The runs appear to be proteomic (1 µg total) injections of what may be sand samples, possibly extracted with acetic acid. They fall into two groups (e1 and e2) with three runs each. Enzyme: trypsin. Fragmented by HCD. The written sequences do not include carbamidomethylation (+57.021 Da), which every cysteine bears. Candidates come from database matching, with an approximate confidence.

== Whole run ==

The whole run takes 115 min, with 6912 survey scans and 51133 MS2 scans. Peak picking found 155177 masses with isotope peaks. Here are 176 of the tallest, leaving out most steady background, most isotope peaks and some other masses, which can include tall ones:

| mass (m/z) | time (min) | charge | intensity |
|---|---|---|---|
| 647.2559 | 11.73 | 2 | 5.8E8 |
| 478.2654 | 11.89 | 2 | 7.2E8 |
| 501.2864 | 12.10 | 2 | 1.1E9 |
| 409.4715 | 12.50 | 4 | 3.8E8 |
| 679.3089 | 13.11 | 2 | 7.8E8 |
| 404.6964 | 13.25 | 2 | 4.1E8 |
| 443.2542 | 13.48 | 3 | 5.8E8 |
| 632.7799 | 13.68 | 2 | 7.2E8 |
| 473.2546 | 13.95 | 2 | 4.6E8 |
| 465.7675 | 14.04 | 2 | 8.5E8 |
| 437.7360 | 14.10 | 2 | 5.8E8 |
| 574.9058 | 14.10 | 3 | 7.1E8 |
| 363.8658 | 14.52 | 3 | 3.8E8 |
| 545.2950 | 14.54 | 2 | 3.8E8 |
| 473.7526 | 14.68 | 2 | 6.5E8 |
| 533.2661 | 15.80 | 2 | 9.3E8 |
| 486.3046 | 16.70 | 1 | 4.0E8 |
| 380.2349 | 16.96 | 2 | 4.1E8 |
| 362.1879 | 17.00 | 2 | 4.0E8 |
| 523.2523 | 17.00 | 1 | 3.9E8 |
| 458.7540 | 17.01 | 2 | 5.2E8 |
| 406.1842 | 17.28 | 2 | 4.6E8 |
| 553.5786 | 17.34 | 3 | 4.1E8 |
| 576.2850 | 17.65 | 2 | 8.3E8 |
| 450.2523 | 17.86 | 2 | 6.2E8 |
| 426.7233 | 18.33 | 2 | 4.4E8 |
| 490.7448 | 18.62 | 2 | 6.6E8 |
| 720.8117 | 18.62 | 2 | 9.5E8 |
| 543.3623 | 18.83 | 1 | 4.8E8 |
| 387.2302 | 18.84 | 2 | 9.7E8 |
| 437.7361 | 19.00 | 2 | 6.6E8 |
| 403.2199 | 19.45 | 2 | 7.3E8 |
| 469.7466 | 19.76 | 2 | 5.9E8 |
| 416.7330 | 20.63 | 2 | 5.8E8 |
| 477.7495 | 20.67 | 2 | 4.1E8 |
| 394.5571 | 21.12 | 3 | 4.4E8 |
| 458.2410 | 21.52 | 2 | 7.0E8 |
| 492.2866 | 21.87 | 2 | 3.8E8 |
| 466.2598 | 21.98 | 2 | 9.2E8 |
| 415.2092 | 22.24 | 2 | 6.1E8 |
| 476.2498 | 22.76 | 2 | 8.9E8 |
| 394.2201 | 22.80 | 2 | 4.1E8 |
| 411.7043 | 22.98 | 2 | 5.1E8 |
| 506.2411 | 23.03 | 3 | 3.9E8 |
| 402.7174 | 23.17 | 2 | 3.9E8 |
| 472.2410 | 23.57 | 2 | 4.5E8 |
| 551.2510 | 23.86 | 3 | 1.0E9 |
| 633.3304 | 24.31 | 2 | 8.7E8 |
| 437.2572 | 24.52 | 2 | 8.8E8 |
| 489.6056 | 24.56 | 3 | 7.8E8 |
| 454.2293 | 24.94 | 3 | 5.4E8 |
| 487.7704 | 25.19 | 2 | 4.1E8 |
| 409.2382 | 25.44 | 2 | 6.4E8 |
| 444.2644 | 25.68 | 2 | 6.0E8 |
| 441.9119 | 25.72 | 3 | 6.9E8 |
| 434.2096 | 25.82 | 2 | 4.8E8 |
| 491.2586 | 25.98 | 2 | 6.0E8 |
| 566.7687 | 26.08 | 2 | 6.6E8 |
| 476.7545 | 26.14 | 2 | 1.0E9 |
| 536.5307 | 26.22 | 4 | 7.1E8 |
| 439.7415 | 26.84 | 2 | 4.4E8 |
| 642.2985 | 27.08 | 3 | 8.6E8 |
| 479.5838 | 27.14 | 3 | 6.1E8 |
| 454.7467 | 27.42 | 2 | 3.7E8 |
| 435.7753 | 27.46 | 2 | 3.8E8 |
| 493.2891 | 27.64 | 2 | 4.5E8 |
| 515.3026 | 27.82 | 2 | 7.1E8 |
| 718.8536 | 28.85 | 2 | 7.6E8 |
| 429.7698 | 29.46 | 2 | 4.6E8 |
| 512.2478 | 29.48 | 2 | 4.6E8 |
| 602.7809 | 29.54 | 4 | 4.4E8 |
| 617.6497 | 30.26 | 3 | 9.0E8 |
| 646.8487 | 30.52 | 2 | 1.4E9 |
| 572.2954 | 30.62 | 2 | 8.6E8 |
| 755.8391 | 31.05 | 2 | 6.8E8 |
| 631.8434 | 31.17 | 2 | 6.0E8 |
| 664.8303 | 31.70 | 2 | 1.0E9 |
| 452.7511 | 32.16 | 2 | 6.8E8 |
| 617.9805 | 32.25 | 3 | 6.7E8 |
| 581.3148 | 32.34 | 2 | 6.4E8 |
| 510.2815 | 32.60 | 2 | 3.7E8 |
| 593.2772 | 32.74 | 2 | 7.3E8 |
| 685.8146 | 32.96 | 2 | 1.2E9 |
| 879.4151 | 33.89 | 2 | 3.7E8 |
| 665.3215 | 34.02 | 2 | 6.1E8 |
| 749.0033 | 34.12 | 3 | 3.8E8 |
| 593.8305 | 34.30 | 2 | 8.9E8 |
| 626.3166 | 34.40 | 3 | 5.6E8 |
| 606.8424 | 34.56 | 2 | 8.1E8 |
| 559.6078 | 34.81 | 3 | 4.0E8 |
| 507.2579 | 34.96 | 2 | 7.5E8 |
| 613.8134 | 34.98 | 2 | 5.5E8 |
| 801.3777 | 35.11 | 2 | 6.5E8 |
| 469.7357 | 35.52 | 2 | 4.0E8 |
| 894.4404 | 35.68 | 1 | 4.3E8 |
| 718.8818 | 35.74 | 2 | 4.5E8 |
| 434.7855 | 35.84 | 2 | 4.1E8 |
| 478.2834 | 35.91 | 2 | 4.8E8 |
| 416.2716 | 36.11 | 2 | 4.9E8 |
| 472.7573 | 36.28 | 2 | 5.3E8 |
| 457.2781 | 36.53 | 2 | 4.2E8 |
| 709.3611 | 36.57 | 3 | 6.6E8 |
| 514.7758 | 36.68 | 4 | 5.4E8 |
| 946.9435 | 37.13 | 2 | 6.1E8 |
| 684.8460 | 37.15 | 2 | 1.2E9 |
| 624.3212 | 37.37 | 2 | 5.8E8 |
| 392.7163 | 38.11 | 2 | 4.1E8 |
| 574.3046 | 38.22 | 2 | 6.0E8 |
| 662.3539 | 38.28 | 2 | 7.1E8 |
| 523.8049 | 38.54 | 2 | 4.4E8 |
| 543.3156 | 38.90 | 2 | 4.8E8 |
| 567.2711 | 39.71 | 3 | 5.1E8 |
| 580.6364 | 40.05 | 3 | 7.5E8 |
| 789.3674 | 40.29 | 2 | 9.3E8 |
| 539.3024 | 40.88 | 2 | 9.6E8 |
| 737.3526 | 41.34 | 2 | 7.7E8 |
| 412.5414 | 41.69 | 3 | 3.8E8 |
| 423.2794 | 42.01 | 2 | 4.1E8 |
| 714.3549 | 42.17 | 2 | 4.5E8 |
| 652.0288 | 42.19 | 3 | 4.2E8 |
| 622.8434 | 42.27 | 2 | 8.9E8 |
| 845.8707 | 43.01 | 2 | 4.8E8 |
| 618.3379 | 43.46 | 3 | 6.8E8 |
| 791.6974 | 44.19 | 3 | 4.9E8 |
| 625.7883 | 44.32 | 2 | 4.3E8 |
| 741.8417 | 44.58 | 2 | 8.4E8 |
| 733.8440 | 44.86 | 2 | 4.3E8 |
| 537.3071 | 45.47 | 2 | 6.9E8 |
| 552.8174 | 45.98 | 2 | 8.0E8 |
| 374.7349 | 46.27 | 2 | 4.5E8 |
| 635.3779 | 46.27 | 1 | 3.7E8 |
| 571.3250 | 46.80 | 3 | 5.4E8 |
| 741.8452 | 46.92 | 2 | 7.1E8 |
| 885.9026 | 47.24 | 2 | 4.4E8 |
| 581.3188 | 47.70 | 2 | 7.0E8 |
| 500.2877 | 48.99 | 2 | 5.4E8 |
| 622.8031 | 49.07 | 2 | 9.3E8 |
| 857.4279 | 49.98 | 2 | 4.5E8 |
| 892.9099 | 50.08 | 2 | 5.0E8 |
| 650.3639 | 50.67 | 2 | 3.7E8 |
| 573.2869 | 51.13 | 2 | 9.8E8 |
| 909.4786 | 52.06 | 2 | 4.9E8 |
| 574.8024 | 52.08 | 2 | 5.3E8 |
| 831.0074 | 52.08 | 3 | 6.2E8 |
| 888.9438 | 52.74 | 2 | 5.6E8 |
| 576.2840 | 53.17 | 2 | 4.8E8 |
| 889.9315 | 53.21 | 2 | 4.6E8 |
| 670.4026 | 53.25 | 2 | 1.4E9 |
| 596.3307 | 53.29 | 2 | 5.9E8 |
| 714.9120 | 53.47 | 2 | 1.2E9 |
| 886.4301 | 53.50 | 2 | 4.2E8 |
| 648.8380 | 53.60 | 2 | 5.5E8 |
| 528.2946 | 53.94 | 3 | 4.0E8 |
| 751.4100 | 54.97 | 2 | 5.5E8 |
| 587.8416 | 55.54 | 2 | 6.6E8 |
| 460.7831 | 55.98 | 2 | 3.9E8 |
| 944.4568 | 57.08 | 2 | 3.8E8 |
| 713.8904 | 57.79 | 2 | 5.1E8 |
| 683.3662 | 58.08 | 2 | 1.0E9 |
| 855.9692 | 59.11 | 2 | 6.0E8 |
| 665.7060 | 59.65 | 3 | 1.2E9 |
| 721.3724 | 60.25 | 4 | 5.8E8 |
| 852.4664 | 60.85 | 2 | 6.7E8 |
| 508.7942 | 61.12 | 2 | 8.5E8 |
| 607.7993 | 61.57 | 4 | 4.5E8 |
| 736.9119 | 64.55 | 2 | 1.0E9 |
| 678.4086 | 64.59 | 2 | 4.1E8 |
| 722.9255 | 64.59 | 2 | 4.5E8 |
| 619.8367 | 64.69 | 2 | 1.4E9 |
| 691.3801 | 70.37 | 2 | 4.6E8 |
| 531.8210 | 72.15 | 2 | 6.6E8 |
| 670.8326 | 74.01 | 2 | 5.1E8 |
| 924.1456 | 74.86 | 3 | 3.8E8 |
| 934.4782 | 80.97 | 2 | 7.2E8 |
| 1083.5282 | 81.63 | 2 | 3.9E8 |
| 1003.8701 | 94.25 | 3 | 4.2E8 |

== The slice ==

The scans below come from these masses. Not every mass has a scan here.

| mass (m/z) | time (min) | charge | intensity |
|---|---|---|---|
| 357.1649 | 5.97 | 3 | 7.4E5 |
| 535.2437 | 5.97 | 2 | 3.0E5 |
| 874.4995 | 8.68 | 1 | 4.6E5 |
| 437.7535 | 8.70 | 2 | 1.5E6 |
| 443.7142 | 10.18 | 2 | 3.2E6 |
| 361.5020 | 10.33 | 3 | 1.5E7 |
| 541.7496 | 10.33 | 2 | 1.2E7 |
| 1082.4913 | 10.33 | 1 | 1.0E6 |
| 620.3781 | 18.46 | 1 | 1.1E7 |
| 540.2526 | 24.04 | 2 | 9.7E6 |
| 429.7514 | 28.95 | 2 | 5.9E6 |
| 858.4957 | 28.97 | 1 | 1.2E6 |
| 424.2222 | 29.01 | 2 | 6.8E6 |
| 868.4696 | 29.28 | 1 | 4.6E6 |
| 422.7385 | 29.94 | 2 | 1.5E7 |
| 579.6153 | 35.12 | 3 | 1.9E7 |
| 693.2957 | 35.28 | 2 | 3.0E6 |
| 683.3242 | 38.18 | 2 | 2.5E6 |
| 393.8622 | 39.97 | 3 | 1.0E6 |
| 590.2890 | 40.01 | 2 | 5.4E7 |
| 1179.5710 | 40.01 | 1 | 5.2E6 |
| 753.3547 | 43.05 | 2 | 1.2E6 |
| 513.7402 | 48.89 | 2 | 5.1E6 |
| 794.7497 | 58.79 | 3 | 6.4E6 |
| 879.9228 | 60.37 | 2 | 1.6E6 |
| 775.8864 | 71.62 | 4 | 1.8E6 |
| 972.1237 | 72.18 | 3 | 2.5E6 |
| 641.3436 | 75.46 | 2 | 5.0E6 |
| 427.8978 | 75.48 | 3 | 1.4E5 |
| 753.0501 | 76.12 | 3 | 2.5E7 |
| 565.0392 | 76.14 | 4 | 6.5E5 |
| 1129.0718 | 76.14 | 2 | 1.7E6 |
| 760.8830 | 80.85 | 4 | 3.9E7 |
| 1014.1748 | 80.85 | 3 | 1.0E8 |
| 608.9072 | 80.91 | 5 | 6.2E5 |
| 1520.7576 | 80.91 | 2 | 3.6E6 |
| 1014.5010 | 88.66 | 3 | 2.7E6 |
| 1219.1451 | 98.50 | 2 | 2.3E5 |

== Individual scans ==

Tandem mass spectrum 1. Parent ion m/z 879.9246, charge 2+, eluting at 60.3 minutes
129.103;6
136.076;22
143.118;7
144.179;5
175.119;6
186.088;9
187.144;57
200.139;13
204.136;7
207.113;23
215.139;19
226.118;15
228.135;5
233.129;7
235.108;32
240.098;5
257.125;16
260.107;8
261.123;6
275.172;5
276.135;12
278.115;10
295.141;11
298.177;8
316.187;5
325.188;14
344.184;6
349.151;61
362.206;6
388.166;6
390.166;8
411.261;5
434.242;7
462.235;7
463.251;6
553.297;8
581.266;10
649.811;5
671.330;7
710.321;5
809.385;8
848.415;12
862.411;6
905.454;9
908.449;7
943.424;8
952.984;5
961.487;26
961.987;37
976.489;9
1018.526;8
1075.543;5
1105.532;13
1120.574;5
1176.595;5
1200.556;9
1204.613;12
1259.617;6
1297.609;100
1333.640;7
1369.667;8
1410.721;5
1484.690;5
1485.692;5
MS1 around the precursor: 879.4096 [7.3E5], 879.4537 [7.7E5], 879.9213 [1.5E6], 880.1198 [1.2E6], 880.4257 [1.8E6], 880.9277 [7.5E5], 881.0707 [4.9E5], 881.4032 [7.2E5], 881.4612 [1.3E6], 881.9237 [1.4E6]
Peptide call: AYNIPYEVVETSMSR (confidence 0.99)
Annotation:
136.076  Imm-Y
175.119  y1
207.113  a2
235.108  b2
325.188  internal NIP
349.151  b3
390.166  internal PYE
434.242  a4
462.235  b4
581.266  y5
809.385  y7
908.449  y8
1200.556  y10
1297.609  y11
Likely also present: TIQGAMIPQVLDGHDVLGQAETSAGK [z=3] - y2 204.136, b2 215.139, y3 275.172, y4 362.206, y5 463.251, y9 848.415, y14 1369.667, y15 1484.690

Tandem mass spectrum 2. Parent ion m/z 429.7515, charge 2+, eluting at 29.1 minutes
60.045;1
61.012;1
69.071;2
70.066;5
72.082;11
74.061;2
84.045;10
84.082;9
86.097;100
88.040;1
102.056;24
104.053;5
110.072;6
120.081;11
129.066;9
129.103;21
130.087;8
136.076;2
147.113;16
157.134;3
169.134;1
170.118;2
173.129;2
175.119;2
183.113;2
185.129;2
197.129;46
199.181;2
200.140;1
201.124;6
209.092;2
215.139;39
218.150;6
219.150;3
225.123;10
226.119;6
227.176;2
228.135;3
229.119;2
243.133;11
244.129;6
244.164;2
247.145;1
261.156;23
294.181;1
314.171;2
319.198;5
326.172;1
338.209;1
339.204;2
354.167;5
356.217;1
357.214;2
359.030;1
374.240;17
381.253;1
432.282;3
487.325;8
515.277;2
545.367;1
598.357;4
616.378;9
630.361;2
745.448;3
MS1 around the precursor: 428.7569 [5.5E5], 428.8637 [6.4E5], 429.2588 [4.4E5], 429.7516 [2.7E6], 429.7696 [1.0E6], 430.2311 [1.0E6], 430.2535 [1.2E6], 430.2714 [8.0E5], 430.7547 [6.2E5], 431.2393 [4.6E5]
Peptide call: EIEILNK (confidence 0.99)
Annotation:
84.045  Imm-E-H2O
84.082  Imm-K-NH3
86.097  Imm-L/I
102.056  a1
129.103  y1-H2O
130.087  y1-NH3
147.113  y1
199.181  internal IL-CO
200.140  internal LN-CO
215.139  a2
225.123  b2-H2O
227.176  internal IL
228.135  internal LN
243.133  b2
244.129  y2-NH3
244.164  y4²⁺
261.156  y2
338.209  internal IEI-H2O
354.167  b3-H2O
356.217  internal IEI
357.214  y3-NH3
374.240  y3
487.325  y4
598.357  y5-H2O
Likely also present: LEALLTAK [z=2] - y2 218.150, b3 314.171, y3 319.198, y4 432.282, y5 545.367, y7 745.448

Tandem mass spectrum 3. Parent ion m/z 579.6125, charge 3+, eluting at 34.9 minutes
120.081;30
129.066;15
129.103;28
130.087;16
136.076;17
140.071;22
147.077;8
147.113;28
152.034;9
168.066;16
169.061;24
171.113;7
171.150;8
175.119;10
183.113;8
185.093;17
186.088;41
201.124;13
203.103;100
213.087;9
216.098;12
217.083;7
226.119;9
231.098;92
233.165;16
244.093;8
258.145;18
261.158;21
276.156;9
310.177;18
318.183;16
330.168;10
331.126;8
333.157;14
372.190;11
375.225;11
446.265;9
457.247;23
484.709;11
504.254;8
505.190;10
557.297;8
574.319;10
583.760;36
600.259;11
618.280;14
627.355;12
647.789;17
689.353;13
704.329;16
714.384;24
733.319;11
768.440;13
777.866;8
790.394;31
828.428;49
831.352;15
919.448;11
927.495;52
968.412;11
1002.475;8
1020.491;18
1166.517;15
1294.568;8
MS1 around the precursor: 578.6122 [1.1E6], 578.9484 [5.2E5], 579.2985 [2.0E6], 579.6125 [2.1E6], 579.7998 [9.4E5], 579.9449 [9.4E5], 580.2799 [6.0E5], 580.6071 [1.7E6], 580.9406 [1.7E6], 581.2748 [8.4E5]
Peptide call: SSNTDLVTETDQAVEK (confidence 0.99)
Annotation:
129.103  y1-H2O
130.087  y1-NH3
147.077  a2
147.113  y1
258.145  y2-H2O
276.156  y2
375.225  y3
446.265  y4
505.190  b5
557.297  y5-NH3
574.319  y5
600.259  b6-H2O
618.280  b6
689.353  y6
790.394  y7
919.448  y8
1002.475  y9-H2O
1020.491  y9
Likely also present: TEVNSGLFYK [z=2] - b2 231.098, y2 310.177, b3 330.168, y3 457.247, y5 627.355, y6 714.384, y7 828.428, y8 927.495

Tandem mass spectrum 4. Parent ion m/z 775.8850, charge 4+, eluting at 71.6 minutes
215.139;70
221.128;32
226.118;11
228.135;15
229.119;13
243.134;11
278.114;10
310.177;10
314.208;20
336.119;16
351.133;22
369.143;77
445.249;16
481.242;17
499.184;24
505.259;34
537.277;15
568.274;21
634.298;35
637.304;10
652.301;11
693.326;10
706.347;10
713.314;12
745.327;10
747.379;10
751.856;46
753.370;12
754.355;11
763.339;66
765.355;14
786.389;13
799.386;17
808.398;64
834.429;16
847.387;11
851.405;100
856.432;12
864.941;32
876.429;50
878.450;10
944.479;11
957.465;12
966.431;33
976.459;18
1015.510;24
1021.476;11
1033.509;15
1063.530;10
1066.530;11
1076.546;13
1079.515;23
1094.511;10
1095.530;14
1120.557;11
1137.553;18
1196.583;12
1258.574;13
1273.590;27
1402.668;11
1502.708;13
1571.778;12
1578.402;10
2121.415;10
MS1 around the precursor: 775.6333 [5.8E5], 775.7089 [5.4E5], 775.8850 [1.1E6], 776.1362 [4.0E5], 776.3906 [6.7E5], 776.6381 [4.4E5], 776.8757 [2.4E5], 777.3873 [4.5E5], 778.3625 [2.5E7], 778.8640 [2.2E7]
Peptide call: TLYGYDLSGSSNLILTQGHLDPWSGGGYK with an M+1 precursor (confidence 0.99)
Annotation:
215.139  b2
228.135  internal NL
229.119  internal DL
278.114  internal GGY
310.177  y2
336.119  internal GYD
481.242  y5
499.184  internal YGYD
568.274  y6
637.304  y12²⁺
713.314  b6
751.856  y14²⁺
754.355  y7
799.386  y15-H2O²⁺
808.398  y15²⁺
851.405  y8
856.432  y16-NH3²⁺
864.941  y16²⁺
966.431  y9
1079.515  y10
1137.553  y22²⁺
1273.590  y12
1502.708  y14

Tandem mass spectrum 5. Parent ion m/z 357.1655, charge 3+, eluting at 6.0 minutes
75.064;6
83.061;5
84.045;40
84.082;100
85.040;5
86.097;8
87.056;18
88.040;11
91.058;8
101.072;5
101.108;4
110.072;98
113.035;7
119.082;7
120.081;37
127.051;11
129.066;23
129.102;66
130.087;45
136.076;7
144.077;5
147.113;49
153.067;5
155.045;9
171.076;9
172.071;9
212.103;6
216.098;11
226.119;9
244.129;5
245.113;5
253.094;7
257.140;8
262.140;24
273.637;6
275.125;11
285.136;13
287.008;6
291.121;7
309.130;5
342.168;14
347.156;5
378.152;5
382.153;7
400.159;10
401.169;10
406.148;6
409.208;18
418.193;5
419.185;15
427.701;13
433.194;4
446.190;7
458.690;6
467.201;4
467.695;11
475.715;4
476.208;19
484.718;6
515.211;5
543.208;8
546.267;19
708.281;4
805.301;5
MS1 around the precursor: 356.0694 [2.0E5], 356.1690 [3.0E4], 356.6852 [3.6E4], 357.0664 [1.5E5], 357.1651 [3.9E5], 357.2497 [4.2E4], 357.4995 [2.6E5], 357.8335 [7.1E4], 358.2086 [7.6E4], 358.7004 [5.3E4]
Peptide call: TNGNHHFDK (confidence 0.99)
Annotation:
84.082  Imm-K-NH3
87.056  Imm-N
88.040  Imm-D
101.108  Imm-K
110.072  Imm-H
120.081  Imm-F
129.102  y1-H2O
130.087  y1-NH3
144.077  internal NG-CO
147.113  y1
172.071  internal NG
216.098  b2
244.129  y2-H2O
245.113  y2-NH3
257.140  internal HF-CO
262.140  y2
273.637  y4²⁺
275.125  internal HH
285.136  internal HF
309.130  internal GNH
342.168  y5²⁺
400.159  internal HFD
409.208  y3
419.185  y7-NH3²⁺
427.701  y7²⁺
446.190  internal GNHH
475.715  y8-H2O²⁺
476.208  y8-NH3²⁺
484.718  y8²⁺
546.267  y4

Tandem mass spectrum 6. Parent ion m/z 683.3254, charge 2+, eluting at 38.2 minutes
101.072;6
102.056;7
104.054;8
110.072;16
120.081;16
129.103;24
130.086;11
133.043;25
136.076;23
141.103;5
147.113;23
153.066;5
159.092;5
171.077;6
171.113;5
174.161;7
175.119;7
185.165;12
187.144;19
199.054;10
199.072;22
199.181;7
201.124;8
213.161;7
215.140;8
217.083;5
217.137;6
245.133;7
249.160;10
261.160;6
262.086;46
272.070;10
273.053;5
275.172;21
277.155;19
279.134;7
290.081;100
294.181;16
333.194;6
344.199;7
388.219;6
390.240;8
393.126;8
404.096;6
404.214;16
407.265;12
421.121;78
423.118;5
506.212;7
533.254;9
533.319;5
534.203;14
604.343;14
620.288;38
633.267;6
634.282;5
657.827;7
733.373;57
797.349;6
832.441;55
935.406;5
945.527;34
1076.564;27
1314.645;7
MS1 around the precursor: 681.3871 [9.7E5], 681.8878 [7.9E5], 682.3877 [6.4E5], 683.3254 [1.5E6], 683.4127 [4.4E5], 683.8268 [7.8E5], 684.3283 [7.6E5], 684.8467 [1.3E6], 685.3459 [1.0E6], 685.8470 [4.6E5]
Peptide call: CEMLVISEEGAK (confidence 0.99)
Annotation:
102.056  Imm-E
104.054  Imm-M
129.103  y1-H2O
130.086  y1-NH3
133.043  a1
147.113  y1
185.165  internal LV-CO
199.072  internal SE-H2O
201.124  y2-NH3
213.161  internal LV
217.083  internal SE
217.137  internal ML-CO
245.133  internal ML
262.086  a2
272.070  b2-H2O
275.172  y3
290.081  b2
344.199  internal MLV
393.126  a3
404.214  y4
421.121  b3
506.212  a4
533.254  y5
534.203  b4
620.288  y6
633.267  b5
733.373  y7
832.441  y8
945.527  y9
1076.564  y10

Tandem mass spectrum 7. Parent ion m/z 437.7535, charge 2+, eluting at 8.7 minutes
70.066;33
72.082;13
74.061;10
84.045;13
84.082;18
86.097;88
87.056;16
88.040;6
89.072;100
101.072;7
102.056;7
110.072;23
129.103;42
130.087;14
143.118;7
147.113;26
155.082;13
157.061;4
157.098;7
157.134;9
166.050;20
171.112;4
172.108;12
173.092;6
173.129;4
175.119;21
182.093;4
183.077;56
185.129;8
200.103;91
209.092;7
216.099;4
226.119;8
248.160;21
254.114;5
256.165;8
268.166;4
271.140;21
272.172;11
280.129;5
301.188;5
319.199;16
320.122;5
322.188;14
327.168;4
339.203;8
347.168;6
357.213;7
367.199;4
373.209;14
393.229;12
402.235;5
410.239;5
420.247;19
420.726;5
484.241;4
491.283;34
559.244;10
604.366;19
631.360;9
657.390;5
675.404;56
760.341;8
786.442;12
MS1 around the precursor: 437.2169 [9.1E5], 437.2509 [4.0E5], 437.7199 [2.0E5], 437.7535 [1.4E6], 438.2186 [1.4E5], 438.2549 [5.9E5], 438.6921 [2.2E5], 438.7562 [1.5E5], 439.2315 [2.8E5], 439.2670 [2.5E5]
Peptide call: AQAIATATK (confidence 0.99)
Annotation:
74.061  Imm-T
84.045  Imm-Q-NH3
84.082  Imm-K-NH3
86.097  Imm-L/I
101.072  Imm-Q
129.103  y1-H2O
130.087  y1-NH3
147.113  y1
155.082  internal AT-H2O
157.134  internal AI-CO
172.108  a2
173.092  internal AT
182.093  b2-H2O
183.077  b2-NH3
185.129  internal AI
200.103  b2
248.160  y2
254.114  b3-NH3
256.165  internal AIA
271.140  b3
301.188  y3-H2O
319.199  y3
357.213  internal AIAT
367.199  b4-NH3
393.229  y8-H2O²⁺
402.235  y8²⁺
420.247  y4
491.283  y5
604.366  y6
657.390  y7-H2O
675.404  y7
786.442  y8-NH3

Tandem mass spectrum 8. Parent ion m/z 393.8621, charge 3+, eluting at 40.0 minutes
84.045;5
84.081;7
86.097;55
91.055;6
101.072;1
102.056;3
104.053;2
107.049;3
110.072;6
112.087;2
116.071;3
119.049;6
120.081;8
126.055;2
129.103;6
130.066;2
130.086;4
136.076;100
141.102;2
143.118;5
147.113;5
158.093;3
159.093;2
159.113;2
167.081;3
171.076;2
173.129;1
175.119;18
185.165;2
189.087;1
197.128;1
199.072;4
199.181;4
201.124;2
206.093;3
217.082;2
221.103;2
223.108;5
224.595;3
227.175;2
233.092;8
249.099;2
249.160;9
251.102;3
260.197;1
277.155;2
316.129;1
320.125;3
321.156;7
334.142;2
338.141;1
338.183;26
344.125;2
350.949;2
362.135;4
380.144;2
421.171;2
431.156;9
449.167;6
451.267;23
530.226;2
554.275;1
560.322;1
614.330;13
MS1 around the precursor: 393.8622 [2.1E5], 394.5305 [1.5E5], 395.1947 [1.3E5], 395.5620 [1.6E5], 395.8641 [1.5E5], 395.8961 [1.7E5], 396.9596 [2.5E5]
Peptide call: ESYSVYIYR (confidence 0.99)
Annotation:
84.045  Imm-E-H2O
86.097  Imm-L/I
102.056  a1
112.087  Imm-R-NH3
136.076  Imm-Y
158.093  y1-NH3
175.119  y1
189.087  a2
199.072  b2-H2O
217.082  b2
223.108  internal SY-CO
233.092  internal SY-H2O
249.160  internal YI-CO
251.102  internal SY
277.155  internal YI
321.156  y2-NH3
338.183  y2
362.135  b3-H2O
380.144  b3
449.167  b4-H2O
451.267  y3
614.330  y4

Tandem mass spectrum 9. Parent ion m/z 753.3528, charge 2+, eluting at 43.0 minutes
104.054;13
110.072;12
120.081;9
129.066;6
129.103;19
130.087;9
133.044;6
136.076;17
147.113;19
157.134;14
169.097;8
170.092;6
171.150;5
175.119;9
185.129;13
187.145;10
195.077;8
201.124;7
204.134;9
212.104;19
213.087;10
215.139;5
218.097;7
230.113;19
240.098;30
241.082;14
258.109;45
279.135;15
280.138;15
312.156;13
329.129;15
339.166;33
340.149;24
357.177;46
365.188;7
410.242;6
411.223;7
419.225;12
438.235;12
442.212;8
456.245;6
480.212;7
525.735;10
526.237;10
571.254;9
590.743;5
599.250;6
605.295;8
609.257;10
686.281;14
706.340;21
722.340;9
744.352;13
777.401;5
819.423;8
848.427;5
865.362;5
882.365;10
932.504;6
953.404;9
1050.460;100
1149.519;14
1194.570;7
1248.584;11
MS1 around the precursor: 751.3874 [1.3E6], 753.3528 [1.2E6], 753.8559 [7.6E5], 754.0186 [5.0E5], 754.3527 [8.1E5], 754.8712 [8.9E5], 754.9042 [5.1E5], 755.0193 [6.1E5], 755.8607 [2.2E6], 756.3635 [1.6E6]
Peptide call: QEVVPACLEDSMK (confidence 0.99)
Annotation:
104.054  Imm-M
129.103  y1-H2O
130.087  y1-NH3
133.044  Imm-C(cam)
147.113  y1
169.097  internal PA
230.113  a2
240.098  b2-H2O
241.082  b2-NH3
258.109  b2
329.129  internal PAC
339.166  b3-H2O
340.149  b3-NH3
357.177  b3
365.188  y3
438.235  b4-H2O
442.212  internal PACL
456.245  b4
480.212  y4
525.735  y9²⁺
526.237  y9²⁺ M+1
571.254  internal PACLE
609.257  y5
686.281  internal PACLED
722.340  y6
744.352  precursor-H2O²⁺
882.365  y7
953.404  y8
1050.460  y9
1149.519  y10
1248.584  y11

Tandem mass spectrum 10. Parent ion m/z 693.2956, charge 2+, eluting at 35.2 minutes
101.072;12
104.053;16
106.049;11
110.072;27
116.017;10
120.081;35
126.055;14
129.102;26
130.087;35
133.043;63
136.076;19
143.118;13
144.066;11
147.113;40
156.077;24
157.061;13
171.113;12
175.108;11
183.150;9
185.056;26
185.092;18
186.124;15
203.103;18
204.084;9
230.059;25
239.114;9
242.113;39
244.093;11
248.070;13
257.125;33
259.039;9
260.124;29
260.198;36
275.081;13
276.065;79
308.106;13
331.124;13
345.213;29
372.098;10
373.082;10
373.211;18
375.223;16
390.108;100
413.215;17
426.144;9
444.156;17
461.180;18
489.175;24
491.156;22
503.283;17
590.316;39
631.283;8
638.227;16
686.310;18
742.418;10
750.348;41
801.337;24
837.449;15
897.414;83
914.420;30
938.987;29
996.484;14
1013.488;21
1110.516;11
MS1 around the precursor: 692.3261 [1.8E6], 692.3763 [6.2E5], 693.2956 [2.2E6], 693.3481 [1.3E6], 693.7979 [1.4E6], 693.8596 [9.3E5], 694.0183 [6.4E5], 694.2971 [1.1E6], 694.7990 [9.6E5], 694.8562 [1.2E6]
Peptide call: CDNVFCSGADLK (confidence 0.99)
Annotation:
120.081  Imm-F
129.102  y1-H2O
130.087  y1-NH3
133.043  a1
147.113  y1
244.093  internal GAD
248.070  a2
260.198  y2
276.065  b2
308.106  internal FC
331.124  internal SGAD
372.098  b3-H2O
373.082  b3-NH3
375.223  y3
390.108  b3
461.180  a4
489.175  b4
503.283  y5
590.316  y6
750.348  y7
897.414  y8
996.484  y9
1110.516  y10

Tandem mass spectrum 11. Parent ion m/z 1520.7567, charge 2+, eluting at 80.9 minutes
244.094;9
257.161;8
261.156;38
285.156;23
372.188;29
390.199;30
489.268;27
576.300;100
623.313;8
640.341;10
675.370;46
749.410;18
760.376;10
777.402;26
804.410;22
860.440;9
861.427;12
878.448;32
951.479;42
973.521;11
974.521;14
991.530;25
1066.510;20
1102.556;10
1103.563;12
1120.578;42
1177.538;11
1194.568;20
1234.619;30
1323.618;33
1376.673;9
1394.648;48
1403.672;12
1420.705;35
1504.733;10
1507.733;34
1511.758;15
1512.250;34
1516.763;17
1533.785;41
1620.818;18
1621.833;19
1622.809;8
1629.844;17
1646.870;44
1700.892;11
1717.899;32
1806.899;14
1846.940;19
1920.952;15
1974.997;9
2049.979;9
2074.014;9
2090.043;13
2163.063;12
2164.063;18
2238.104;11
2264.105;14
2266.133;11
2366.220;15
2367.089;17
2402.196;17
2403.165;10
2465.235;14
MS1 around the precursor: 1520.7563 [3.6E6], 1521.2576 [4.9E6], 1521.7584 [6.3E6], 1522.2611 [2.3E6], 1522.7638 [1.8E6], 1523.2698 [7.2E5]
Peptide call: GNILNQHTLENWLLAEQDFEVSVENK (confidence 0.99)
Annotation:
244.094  internal EN
257.161  a3
261.156  y2
285.156  b3
372.188  y3-H2O
390.199  y3
489.268  y4
576.300  y5
623.313  b6-NH3
640.341  b6
675.370  y6
749.410  a7
760.376  b7-NH3
777.402  b7
804.410  y7
860.440  b8-H2O
861.427  b8-NH3
878.448  b8
951.479  y8
973.521  b9-H2O
991.530  b9
1066.510  y9
1102.556  b10-H2O
1103.563  b10-H2O M+1
1120.578  b10
1177.538  y10-NH3
1194.568  y10
1234.619  b11
1323.618  y11
1394.648  y12
1403.672  b12-NH3
1420.705  b12
1507.733  y13
1511.758  precursor-H2O²⁺
1512.250  precursor-NH3²⁺
1516.763  b13-NH3
1533.785  b13
1620.818  y14
1621.833  y14 M+1
1629.844  b14-NH3
1646.870  b14
1700.892  b15-NH3
1717.899  b15
1806.899  y15
1846.940  b16
1920.952  y16
1974.997  b17
2049.979  y17
2090.043  b18
2163.063  y18
2164.063  y18 M+1
2264.105  y19
2465.235  b21

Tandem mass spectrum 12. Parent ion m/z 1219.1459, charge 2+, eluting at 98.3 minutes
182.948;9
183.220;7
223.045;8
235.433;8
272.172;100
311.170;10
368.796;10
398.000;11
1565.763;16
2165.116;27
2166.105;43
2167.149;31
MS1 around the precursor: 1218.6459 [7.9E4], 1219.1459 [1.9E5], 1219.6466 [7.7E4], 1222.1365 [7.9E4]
Peptide call: ALQRTILALHEGDSVDVASTSPR with an M+1 precursor (confidence 0.40)
Annotation:
272.172  y2
2165.116  b21
2166.105  b21 M+1

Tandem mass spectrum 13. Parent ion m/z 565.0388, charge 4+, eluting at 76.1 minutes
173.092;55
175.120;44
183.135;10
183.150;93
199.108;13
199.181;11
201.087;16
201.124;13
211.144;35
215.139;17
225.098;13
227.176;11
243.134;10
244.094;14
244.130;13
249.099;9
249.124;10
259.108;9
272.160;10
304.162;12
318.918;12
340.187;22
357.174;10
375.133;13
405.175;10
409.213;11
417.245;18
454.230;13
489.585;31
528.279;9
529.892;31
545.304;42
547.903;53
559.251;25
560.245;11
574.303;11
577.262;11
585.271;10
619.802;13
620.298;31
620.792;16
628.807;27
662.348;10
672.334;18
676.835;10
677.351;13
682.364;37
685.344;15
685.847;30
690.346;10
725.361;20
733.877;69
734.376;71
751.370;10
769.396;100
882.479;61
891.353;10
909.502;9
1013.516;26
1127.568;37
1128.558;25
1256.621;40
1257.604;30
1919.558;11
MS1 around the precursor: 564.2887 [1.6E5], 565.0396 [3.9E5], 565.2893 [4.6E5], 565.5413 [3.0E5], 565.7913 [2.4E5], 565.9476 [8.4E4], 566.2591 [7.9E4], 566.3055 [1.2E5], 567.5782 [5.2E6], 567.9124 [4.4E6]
Peptide call: TAAEFGLTPIENMLSHQLER (confidence 0.99)
Annotation:
173.092  b2
175.120  y1
183.150  internal PI-CO
199.108  internal TP
201.087  internal AE
201.124  internal LS
211.144  internal PI
215.139  internal LT
225.098  internal SH
243.134  internal IE
244.094  internal EN
244.130  b3
272.160  internal GLT
304.162  y2
340.187  internal PIE
375.133  internal ENM
405.175  internal AEFG
417.245  y3
454.230  internal PIEN
489.585  y12³⁺
528.279  y4-NH3
545.304  y4
559.251  b6-H2O
577.262  b6
585.271  internal PIENM
619.802  y10-H2O²⁺
620.298  y10-NH3²⁺
628.807  y10²⁺
662.348  a7
672.334  b7-H2O
676.835  y11-NH3²⁺
682.364  y5
685.344  y11²⁺
690.346  b7
725.361  y12-NH3²⁺
733.877  y12²⁺
734.376  y12²⁺ M+1
769.396  y6
882.479  y7
1013.516  y8
1127.568  y9

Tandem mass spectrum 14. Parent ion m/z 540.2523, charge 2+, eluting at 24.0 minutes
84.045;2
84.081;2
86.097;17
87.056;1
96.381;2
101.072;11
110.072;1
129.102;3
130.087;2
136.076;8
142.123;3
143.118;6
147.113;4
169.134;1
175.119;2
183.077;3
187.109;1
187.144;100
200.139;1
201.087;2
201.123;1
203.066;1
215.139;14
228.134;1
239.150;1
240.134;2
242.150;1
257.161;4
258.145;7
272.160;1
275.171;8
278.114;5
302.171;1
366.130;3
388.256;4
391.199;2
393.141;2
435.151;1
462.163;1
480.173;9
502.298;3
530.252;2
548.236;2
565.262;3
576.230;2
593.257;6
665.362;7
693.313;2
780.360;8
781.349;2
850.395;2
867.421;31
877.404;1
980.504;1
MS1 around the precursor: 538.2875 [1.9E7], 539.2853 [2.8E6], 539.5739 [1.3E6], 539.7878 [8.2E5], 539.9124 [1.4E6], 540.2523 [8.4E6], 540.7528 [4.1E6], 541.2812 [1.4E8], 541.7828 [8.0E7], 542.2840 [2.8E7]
Peptide call: [Acetyl]-SAVSYSMHR (confidence 0.90)
Annotation:
110.072  Imm-H
136.076  Imm-Y
175.119  y1
183.077  b2-H2O
201.087  b2
272.160  a3
530.252  y4
693.313  y5

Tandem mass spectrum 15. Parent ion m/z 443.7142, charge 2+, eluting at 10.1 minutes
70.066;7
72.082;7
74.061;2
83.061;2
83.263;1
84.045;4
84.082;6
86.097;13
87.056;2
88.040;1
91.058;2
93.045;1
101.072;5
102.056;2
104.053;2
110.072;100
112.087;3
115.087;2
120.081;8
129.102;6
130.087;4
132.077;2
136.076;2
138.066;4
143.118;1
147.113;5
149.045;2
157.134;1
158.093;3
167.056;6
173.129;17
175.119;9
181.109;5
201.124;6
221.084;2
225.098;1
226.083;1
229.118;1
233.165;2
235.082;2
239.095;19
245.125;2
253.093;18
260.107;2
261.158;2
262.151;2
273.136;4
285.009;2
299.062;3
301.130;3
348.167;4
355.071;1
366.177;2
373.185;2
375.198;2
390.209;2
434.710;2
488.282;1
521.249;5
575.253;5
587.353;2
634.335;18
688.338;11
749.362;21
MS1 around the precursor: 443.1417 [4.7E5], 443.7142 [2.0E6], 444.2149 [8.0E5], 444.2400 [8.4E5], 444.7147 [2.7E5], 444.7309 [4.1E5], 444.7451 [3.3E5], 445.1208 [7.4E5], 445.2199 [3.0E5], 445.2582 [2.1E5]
Peptide call: HDLMQSR (confidence 0.99)
Annotation:
84.045  Imm-Q-NH3
86.097  Imm-L/I
88.040  Imm-D
101.072  Imm-Q
104.053  Imm-M
110.072  Imm-H
112.087  Imm-R-NH3
158.093  y1-NH3
175.119  y1
201.124  internal DL-CO
225.098  a2
229.118  internal DL
235.082  b2-H2O
245.125  y2-NH3
253.093  b2
260.107  internal MQ
262.151  y2
348.167  b3-H2O
366.177  b3
373.185  y3-NH3
390.209  y3
434.710  precursor-H2O²⁺
521.249  y4
634.335  y5
749.362  y6
Likely also present: HYVLNGGK [z=2] - y1 147.113, y3 261.158, b2 301.130, y4 375.198, y5 488.282, y6 587.353

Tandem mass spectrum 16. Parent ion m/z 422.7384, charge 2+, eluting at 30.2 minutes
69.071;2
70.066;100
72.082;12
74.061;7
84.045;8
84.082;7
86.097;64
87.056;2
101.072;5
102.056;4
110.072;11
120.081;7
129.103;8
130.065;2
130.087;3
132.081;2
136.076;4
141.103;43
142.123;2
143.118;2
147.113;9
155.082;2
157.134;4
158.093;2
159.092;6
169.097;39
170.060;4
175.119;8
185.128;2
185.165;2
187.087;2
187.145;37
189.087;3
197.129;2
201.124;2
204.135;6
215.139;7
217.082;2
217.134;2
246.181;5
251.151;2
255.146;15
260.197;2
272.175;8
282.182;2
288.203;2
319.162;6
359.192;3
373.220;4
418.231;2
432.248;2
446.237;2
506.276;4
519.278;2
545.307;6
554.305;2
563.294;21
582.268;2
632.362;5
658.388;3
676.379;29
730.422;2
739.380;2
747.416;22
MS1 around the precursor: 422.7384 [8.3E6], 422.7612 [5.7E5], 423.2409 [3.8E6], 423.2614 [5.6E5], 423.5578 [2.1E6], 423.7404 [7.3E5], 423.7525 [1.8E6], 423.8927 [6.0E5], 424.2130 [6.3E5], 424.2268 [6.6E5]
Peptide call: PALGSFPR (confidence 0.99)
Annotation:
70.066  Imm-P
86.097  Imm-L/I
120.081  Imm-F
141.103  a2
157.134  internal AL-CO
158.093  y1-NH3
169.097  b2
175.119  y1
185.128  internal AL
255.146  y2-NH3
272.175  y2
282.182  b3
506.276  y4
563.294  y5
676.379  y6
747.416  y7

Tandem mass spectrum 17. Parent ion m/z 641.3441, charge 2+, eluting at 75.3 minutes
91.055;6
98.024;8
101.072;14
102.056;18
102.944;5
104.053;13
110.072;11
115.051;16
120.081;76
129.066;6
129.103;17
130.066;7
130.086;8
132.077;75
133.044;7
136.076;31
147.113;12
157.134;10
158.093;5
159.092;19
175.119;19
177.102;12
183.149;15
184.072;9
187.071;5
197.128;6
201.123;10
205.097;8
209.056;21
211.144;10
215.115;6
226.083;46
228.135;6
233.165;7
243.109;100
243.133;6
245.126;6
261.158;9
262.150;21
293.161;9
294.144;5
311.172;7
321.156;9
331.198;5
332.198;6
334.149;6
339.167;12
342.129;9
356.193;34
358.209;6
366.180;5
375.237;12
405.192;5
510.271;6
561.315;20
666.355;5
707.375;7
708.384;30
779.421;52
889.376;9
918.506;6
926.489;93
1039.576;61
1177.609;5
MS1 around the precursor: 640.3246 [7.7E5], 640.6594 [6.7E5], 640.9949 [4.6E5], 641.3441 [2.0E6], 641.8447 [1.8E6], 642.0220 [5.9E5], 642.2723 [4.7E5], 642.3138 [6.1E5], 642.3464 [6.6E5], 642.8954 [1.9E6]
Peptide call: NQLFAFWLSR (confidence 0.99)
Annotation:
101.072  Imm-Q
120.081  Imm-F
158.093  y1-NH3
159.092  Imm-W
175.119  y1
201.123  internal LS
215.115  a2
226.083  b2-NH3
233.165  internal LF-CO
243.109  b2
245.126  y2-NH3
261.158  internal LF
262.150  y2
332.198  internal LFA
339.167  b3-NH3
356.193  b3
358.209  y3-NH3
366.180  internal FAF
375.237  y3
405.192  internal AFW
561.315  y4
708.384  y5
779.421  y6
926.489  y7
1039.576  y8

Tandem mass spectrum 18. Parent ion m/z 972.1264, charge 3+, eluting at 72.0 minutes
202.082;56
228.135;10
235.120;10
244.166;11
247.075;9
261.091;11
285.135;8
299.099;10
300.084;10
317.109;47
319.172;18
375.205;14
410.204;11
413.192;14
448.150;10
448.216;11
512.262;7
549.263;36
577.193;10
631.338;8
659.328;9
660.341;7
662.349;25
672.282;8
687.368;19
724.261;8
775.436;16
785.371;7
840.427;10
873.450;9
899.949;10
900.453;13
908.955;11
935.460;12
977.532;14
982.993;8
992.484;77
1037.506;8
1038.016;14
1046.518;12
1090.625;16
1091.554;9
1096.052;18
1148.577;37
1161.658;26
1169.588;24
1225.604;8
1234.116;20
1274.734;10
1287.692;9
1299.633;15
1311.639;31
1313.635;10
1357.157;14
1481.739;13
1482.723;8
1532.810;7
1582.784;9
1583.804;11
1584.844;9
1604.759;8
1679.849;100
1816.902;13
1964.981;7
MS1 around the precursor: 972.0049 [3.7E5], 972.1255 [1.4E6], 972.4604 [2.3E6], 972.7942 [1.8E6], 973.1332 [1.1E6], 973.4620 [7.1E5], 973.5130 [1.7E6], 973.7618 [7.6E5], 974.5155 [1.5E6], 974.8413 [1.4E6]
Peptide call: NSDMEFVQFHPTGIYGVGCLITEGSR (confidence 0.99)
Annotation:
202.082  b2
228.135  internal VQ
235.120  internal HP
247.075  internal DM
261.091  internal ME
285.135  internal FH
299.099  b3-H2O
300.084  b3-NH3
317.109  b3
319.172  y3
375.205  internal FVQ
413.192  internal QFH
448.150  b4
448.216  y4
512.262  internal VQFH
549.263  y5
577.193  b5
662.349  y6
724.261  b6
775.436  y7
840.427  y16²⁺
899.949  y17-H2O²⁺
900.453  y17-H2O²⁺ M+1
908.955  y17²⁺
935.460  y8
992.484  y9
1037.506  y19-H2O²⁺
1038.016  y19-H2O²⁺ M+1
1046.518  y19²⁺
1091.554  y10
1096.052  y20²⁺
1148.577  y11
1169.588  y21²⁺
1225.604  y22-NH3²⁺
1234.116  y22²⁺
1299.633  y23²⁺
1311.639  y12
1481.739  y14
1582.784  y15
1679.849  y16
1816.902  y17

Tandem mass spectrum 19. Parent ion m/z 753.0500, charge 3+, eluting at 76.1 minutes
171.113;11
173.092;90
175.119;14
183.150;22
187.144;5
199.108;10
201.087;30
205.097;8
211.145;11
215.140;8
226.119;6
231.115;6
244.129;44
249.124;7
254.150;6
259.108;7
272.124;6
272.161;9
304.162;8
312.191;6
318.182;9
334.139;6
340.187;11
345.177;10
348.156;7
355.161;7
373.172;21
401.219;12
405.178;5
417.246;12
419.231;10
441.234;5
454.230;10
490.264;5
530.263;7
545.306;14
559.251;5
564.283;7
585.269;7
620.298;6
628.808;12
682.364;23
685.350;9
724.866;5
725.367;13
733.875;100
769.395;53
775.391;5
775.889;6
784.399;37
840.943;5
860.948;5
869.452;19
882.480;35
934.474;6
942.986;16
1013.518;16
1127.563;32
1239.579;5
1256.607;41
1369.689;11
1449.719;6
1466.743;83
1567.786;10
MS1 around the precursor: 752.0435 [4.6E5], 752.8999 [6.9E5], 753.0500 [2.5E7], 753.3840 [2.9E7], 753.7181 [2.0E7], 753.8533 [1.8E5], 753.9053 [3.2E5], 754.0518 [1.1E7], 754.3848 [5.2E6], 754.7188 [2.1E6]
The same neutral mass as scan 13, at another charge and at about the same time. Shared peaks include that scan's y5, y6, y7, y8, y9, y10²⁺, y11²⁺ and y12²⁺.
Peptide call: TAAEFGLTPIENMLSHQLER (confidence 0.99)
Annotation:
171.113  internal GL
173.092  b2
175.119  y1
183.150  internal PI-CO
187.144  internal LT-CO
199.108  internal TP
201.087  internal AE
205.097  internal FG
211.145  internal PI
215.140  internal LT
226.119  b3-H2O
244.129  b3
254.150  internal GLT-H2O
272.124  internal AAE
272.161  internal GLT
304.162  y2
312.191  internal LTP
318.182  internal FGL
334.139  internal EFG
340.187  internal PIE
345.177  a4
348.156  internal AEF
355.161  b4-H2O
373.172  b4
405.178  internal AEFG
417.246  y3
419.231  internal FGLT
441.234  internal TPIE
454.230  internal PIEN
545.306  y4
559.251  b6-H2O
564.283  y9²⁺
585.269  internal PIENM
620.298  y10-NH3²⁺
628.808  y10²⁺
682.364  y5
685.350  y11²⁺
724.866  y12-H2O²⁺
725.367  y12-NH3²⁺
733.875  y12²⁺
769.395  y6
775.391  y13-H2O²⁺
775.889  y13-NH3²⁺
784.399  y13²⁺
840.943  y14²⁺
869.452  y15²⁺
882.480  y7
934.474  y16-NH3²⁺
942.986  y16²⁺
1013.518  y8
1127.563  y9
1239.579  y10-NH3
1256.607  y10
1369.689  y11
1449.719  y12-NH3
1466.743  y12
1567.786  y13

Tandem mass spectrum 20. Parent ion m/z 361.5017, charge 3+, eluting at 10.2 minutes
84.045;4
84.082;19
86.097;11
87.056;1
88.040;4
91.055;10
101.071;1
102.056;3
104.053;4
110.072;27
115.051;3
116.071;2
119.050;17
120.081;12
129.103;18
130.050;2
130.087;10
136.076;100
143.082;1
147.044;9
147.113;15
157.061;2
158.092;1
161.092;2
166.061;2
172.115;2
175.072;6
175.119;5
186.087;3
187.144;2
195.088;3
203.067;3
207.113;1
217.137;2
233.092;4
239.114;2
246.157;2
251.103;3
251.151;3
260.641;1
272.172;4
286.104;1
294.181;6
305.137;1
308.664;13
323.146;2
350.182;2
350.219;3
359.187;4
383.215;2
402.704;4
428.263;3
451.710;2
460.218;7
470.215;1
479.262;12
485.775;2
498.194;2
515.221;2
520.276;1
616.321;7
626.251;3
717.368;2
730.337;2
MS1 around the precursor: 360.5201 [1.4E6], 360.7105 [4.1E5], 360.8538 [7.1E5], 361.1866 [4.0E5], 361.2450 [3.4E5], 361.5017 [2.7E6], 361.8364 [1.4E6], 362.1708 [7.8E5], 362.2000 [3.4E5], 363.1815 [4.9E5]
Peptide call: YDSTHGQFK (confidence 0.99)
Annotation:
84.045  Imm-Q-NH3
84.082  Imm-K-NH3
88.040  Imm-D
101.071  Imm-Q
110.072  Imm-H
120.081  Imm-F
129.103  y1-H2O
130.087  y1-NH3
136.076  Imm-Y
147.113  y1
158.092  internal GQ-CO
175.072  internal DS-CO
186.087  internal GQ
195.088  internal HG
203.067  internal DS
239.114  internal TH
251.103  a2
294.181  y2
308.664  y5²⁺
323.146  internal HGQ
350.182  y6-H2O²⁺
359.187  y6²⁺
402.704  y7²⁺
460.218  y8²⁺
470.215  internal HGQF
479.262  y4
616.321  y5
717.368  y6

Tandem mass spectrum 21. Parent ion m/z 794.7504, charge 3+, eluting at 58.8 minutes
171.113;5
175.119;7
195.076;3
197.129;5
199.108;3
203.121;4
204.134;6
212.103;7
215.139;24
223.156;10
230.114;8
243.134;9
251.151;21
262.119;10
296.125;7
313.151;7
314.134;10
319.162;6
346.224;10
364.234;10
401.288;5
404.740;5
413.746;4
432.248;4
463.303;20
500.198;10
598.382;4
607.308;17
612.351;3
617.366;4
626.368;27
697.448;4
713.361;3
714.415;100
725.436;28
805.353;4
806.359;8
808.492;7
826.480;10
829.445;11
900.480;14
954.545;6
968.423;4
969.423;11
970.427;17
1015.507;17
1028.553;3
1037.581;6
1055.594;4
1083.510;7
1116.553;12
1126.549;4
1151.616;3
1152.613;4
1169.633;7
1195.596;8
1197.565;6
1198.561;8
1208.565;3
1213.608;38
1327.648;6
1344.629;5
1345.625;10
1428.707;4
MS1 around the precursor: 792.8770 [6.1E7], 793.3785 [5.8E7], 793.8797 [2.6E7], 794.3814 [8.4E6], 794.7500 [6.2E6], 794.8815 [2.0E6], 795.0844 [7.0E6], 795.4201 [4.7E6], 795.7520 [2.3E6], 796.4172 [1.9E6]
Peptide call: HLLVYVTQTNPTDADPSELLR (confidence 0.99)
Annotation:
171.113  internal PT-CO
175.119  y1
199.108  internal PT
212.103  internal NP
215.139  internal EL-CO
223.156  a2
230.114  internal TQ
243.134  internal EL
251.151  b2
296.125  internal PTD-H2O
313.151  internal TNP
314.134  internal PTD
346.224  b3-H2O
364.234  b3
401.288  y3
404.740  b7-H2O²⁺
413.746  b7²⁺
463.303  b4
500.198  internal PTDAD
607.308  y11²⁺
617.366  y5
626.368  b5
714.415  y6
725.436  b6
826.480  b7
829.445  y7
900.480  y8
954.545  b8
1015.507  y9
1037.581  b9-H2O
1055.594  b9
1116.553  y10
1151.616  b10-H2O
1152.613  b10-NH3
1169.633  b10
1195.596  y11-H2O
1213.608  y11
1327.648  y12
1428.707  y13

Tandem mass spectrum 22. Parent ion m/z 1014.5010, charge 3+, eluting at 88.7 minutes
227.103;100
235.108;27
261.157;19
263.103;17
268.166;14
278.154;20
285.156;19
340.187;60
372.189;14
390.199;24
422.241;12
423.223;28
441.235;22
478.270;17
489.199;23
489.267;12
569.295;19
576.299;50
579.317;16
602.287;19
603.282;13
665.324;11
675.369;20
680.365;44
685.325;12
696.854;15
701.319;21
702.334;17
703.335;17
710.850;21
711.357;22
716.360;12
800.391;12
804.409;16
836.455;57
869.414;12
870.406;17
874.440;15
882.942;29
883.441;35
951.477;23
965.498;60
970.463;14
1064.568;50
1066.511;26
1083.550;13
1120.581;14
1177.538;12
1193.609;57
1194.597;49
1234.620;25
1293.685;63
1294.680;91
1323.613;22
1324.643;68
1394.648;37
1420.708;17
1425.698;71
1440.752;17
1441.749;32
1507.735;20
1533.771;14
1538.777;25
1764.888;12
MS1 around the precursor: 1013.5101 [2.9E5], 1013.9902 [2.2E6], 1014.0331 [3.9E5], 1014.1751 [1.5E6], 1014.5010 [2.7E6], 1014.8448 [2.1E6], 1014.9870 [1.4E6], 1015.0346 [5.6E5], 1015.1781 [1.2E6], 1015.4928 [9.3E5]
Peptide call: GNILNQHTLENWLLAEQDFEVSVENK with an M+1 precursor (confidence 0.85)
Annotation:
261.157  y2
285.156  b3
372.189  y3-H2O
390.199  y3
489.267  y4
576.299  y5
675.369  y6
702.334  b12-NH3²⁺
710.850  b12²⁺
711.357  b12²⁺ M+1
804.409  y7
951.477  y8
1066.511  y9
1120.581  b10
1177.538  y10-NH3
1234.620  b11
1323.613  y11
1394.648  y12
1420.708  b12
1507.735  y13
1533.771  b13

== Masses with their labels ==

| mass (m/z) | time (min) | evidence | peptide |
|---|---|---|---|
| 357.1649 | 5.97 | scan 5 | TNGNHHFDK |
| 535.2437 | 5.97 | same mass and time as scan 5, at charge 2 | TNGNHHFDK |
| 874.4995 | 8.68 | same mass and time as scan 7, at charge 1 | AQAIATATK |
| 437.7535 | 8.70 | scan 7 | AQAIATATK |
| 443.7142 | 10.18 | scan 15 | HDLMQSR |
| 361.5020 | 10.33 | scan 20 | YDSTHGQFK |
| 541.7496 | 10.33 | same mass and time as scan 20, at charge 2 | YDSTHGQFK |
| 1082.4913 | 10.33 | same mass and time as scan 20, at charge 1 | YDSTHGQFK |
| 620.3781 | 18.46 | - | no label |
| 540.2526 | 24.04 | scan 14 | [Acetyl]-SAVSYSMHR |
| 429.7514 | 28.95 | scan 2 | EIEILNK |
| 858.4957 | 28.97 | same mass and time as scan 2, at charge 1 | EIEILNK |
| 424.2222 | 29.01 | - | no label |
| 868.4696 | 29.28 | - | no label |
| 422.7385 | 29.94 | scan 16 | PALGSFPR |
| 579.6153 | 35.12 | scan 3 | SSNTDLVTETDQAVEK |
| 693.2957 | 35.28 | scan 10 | CDNVFCSGADLK |
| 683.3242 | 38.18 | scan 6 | CEMLVISEEGAK |
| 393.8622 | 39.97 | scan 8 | ESYSVYIYR |
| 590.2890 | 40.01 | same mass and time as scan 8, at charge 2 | ESYSVYIYR |
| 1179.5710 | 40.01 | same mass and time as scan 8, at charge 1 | ESYSVYIYR |
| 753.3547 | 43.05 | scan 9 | QEVVPACLEDSMK |
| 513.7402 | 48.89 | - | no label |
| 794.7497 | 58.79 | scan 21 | HLLVYVTQTNPTDADPSELLR |
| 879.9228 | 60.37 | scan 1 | AYNIPYEVVETSMSR |
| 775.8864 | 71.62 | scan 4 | TLYGYDLSGSSNLILTQGHLDPWSGGGYK with an M+1 precursor |
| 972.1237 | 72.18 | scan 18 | NSDMEFVQFHPTGIYGVGCLITEGSR |
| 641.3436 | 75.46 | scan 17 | NQLFAFWLSR |
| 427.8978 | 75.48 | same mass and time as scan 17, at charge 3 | NQLFAFWLSR |
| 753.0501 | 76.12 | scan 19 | TAAEFGLTPIENMLSHQLER |
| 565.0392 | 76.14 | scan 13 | TAAEFGLTPIENMLSHQLER |
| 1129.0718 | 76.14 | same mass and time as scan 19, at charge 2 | TAAEFGLTPIENMLSHQLER |
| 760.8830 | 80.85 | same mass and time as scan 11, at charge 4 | GNILNQHTLENWLLAEQDFEVSVENK |
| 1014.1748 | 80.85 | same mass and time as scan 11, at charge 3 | GNILNQHTLENWLLAEQDFEVSVENK |
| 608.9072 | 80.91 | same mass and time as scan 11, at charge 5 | GNILNQHTLENWLLAEQDFEVSVENK |
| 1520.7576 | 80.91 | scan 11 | GNILNQHTLENWLLAEQDFEVSVENK |
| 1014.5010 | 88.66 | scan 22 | GNILNQHTLENWLLAEQDFEVSVENK with an M+1 precursor |
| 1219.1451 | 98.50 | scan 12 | ALQRTILALHEGDSVDVASTSPR with an M+1 precursor (only a guess) |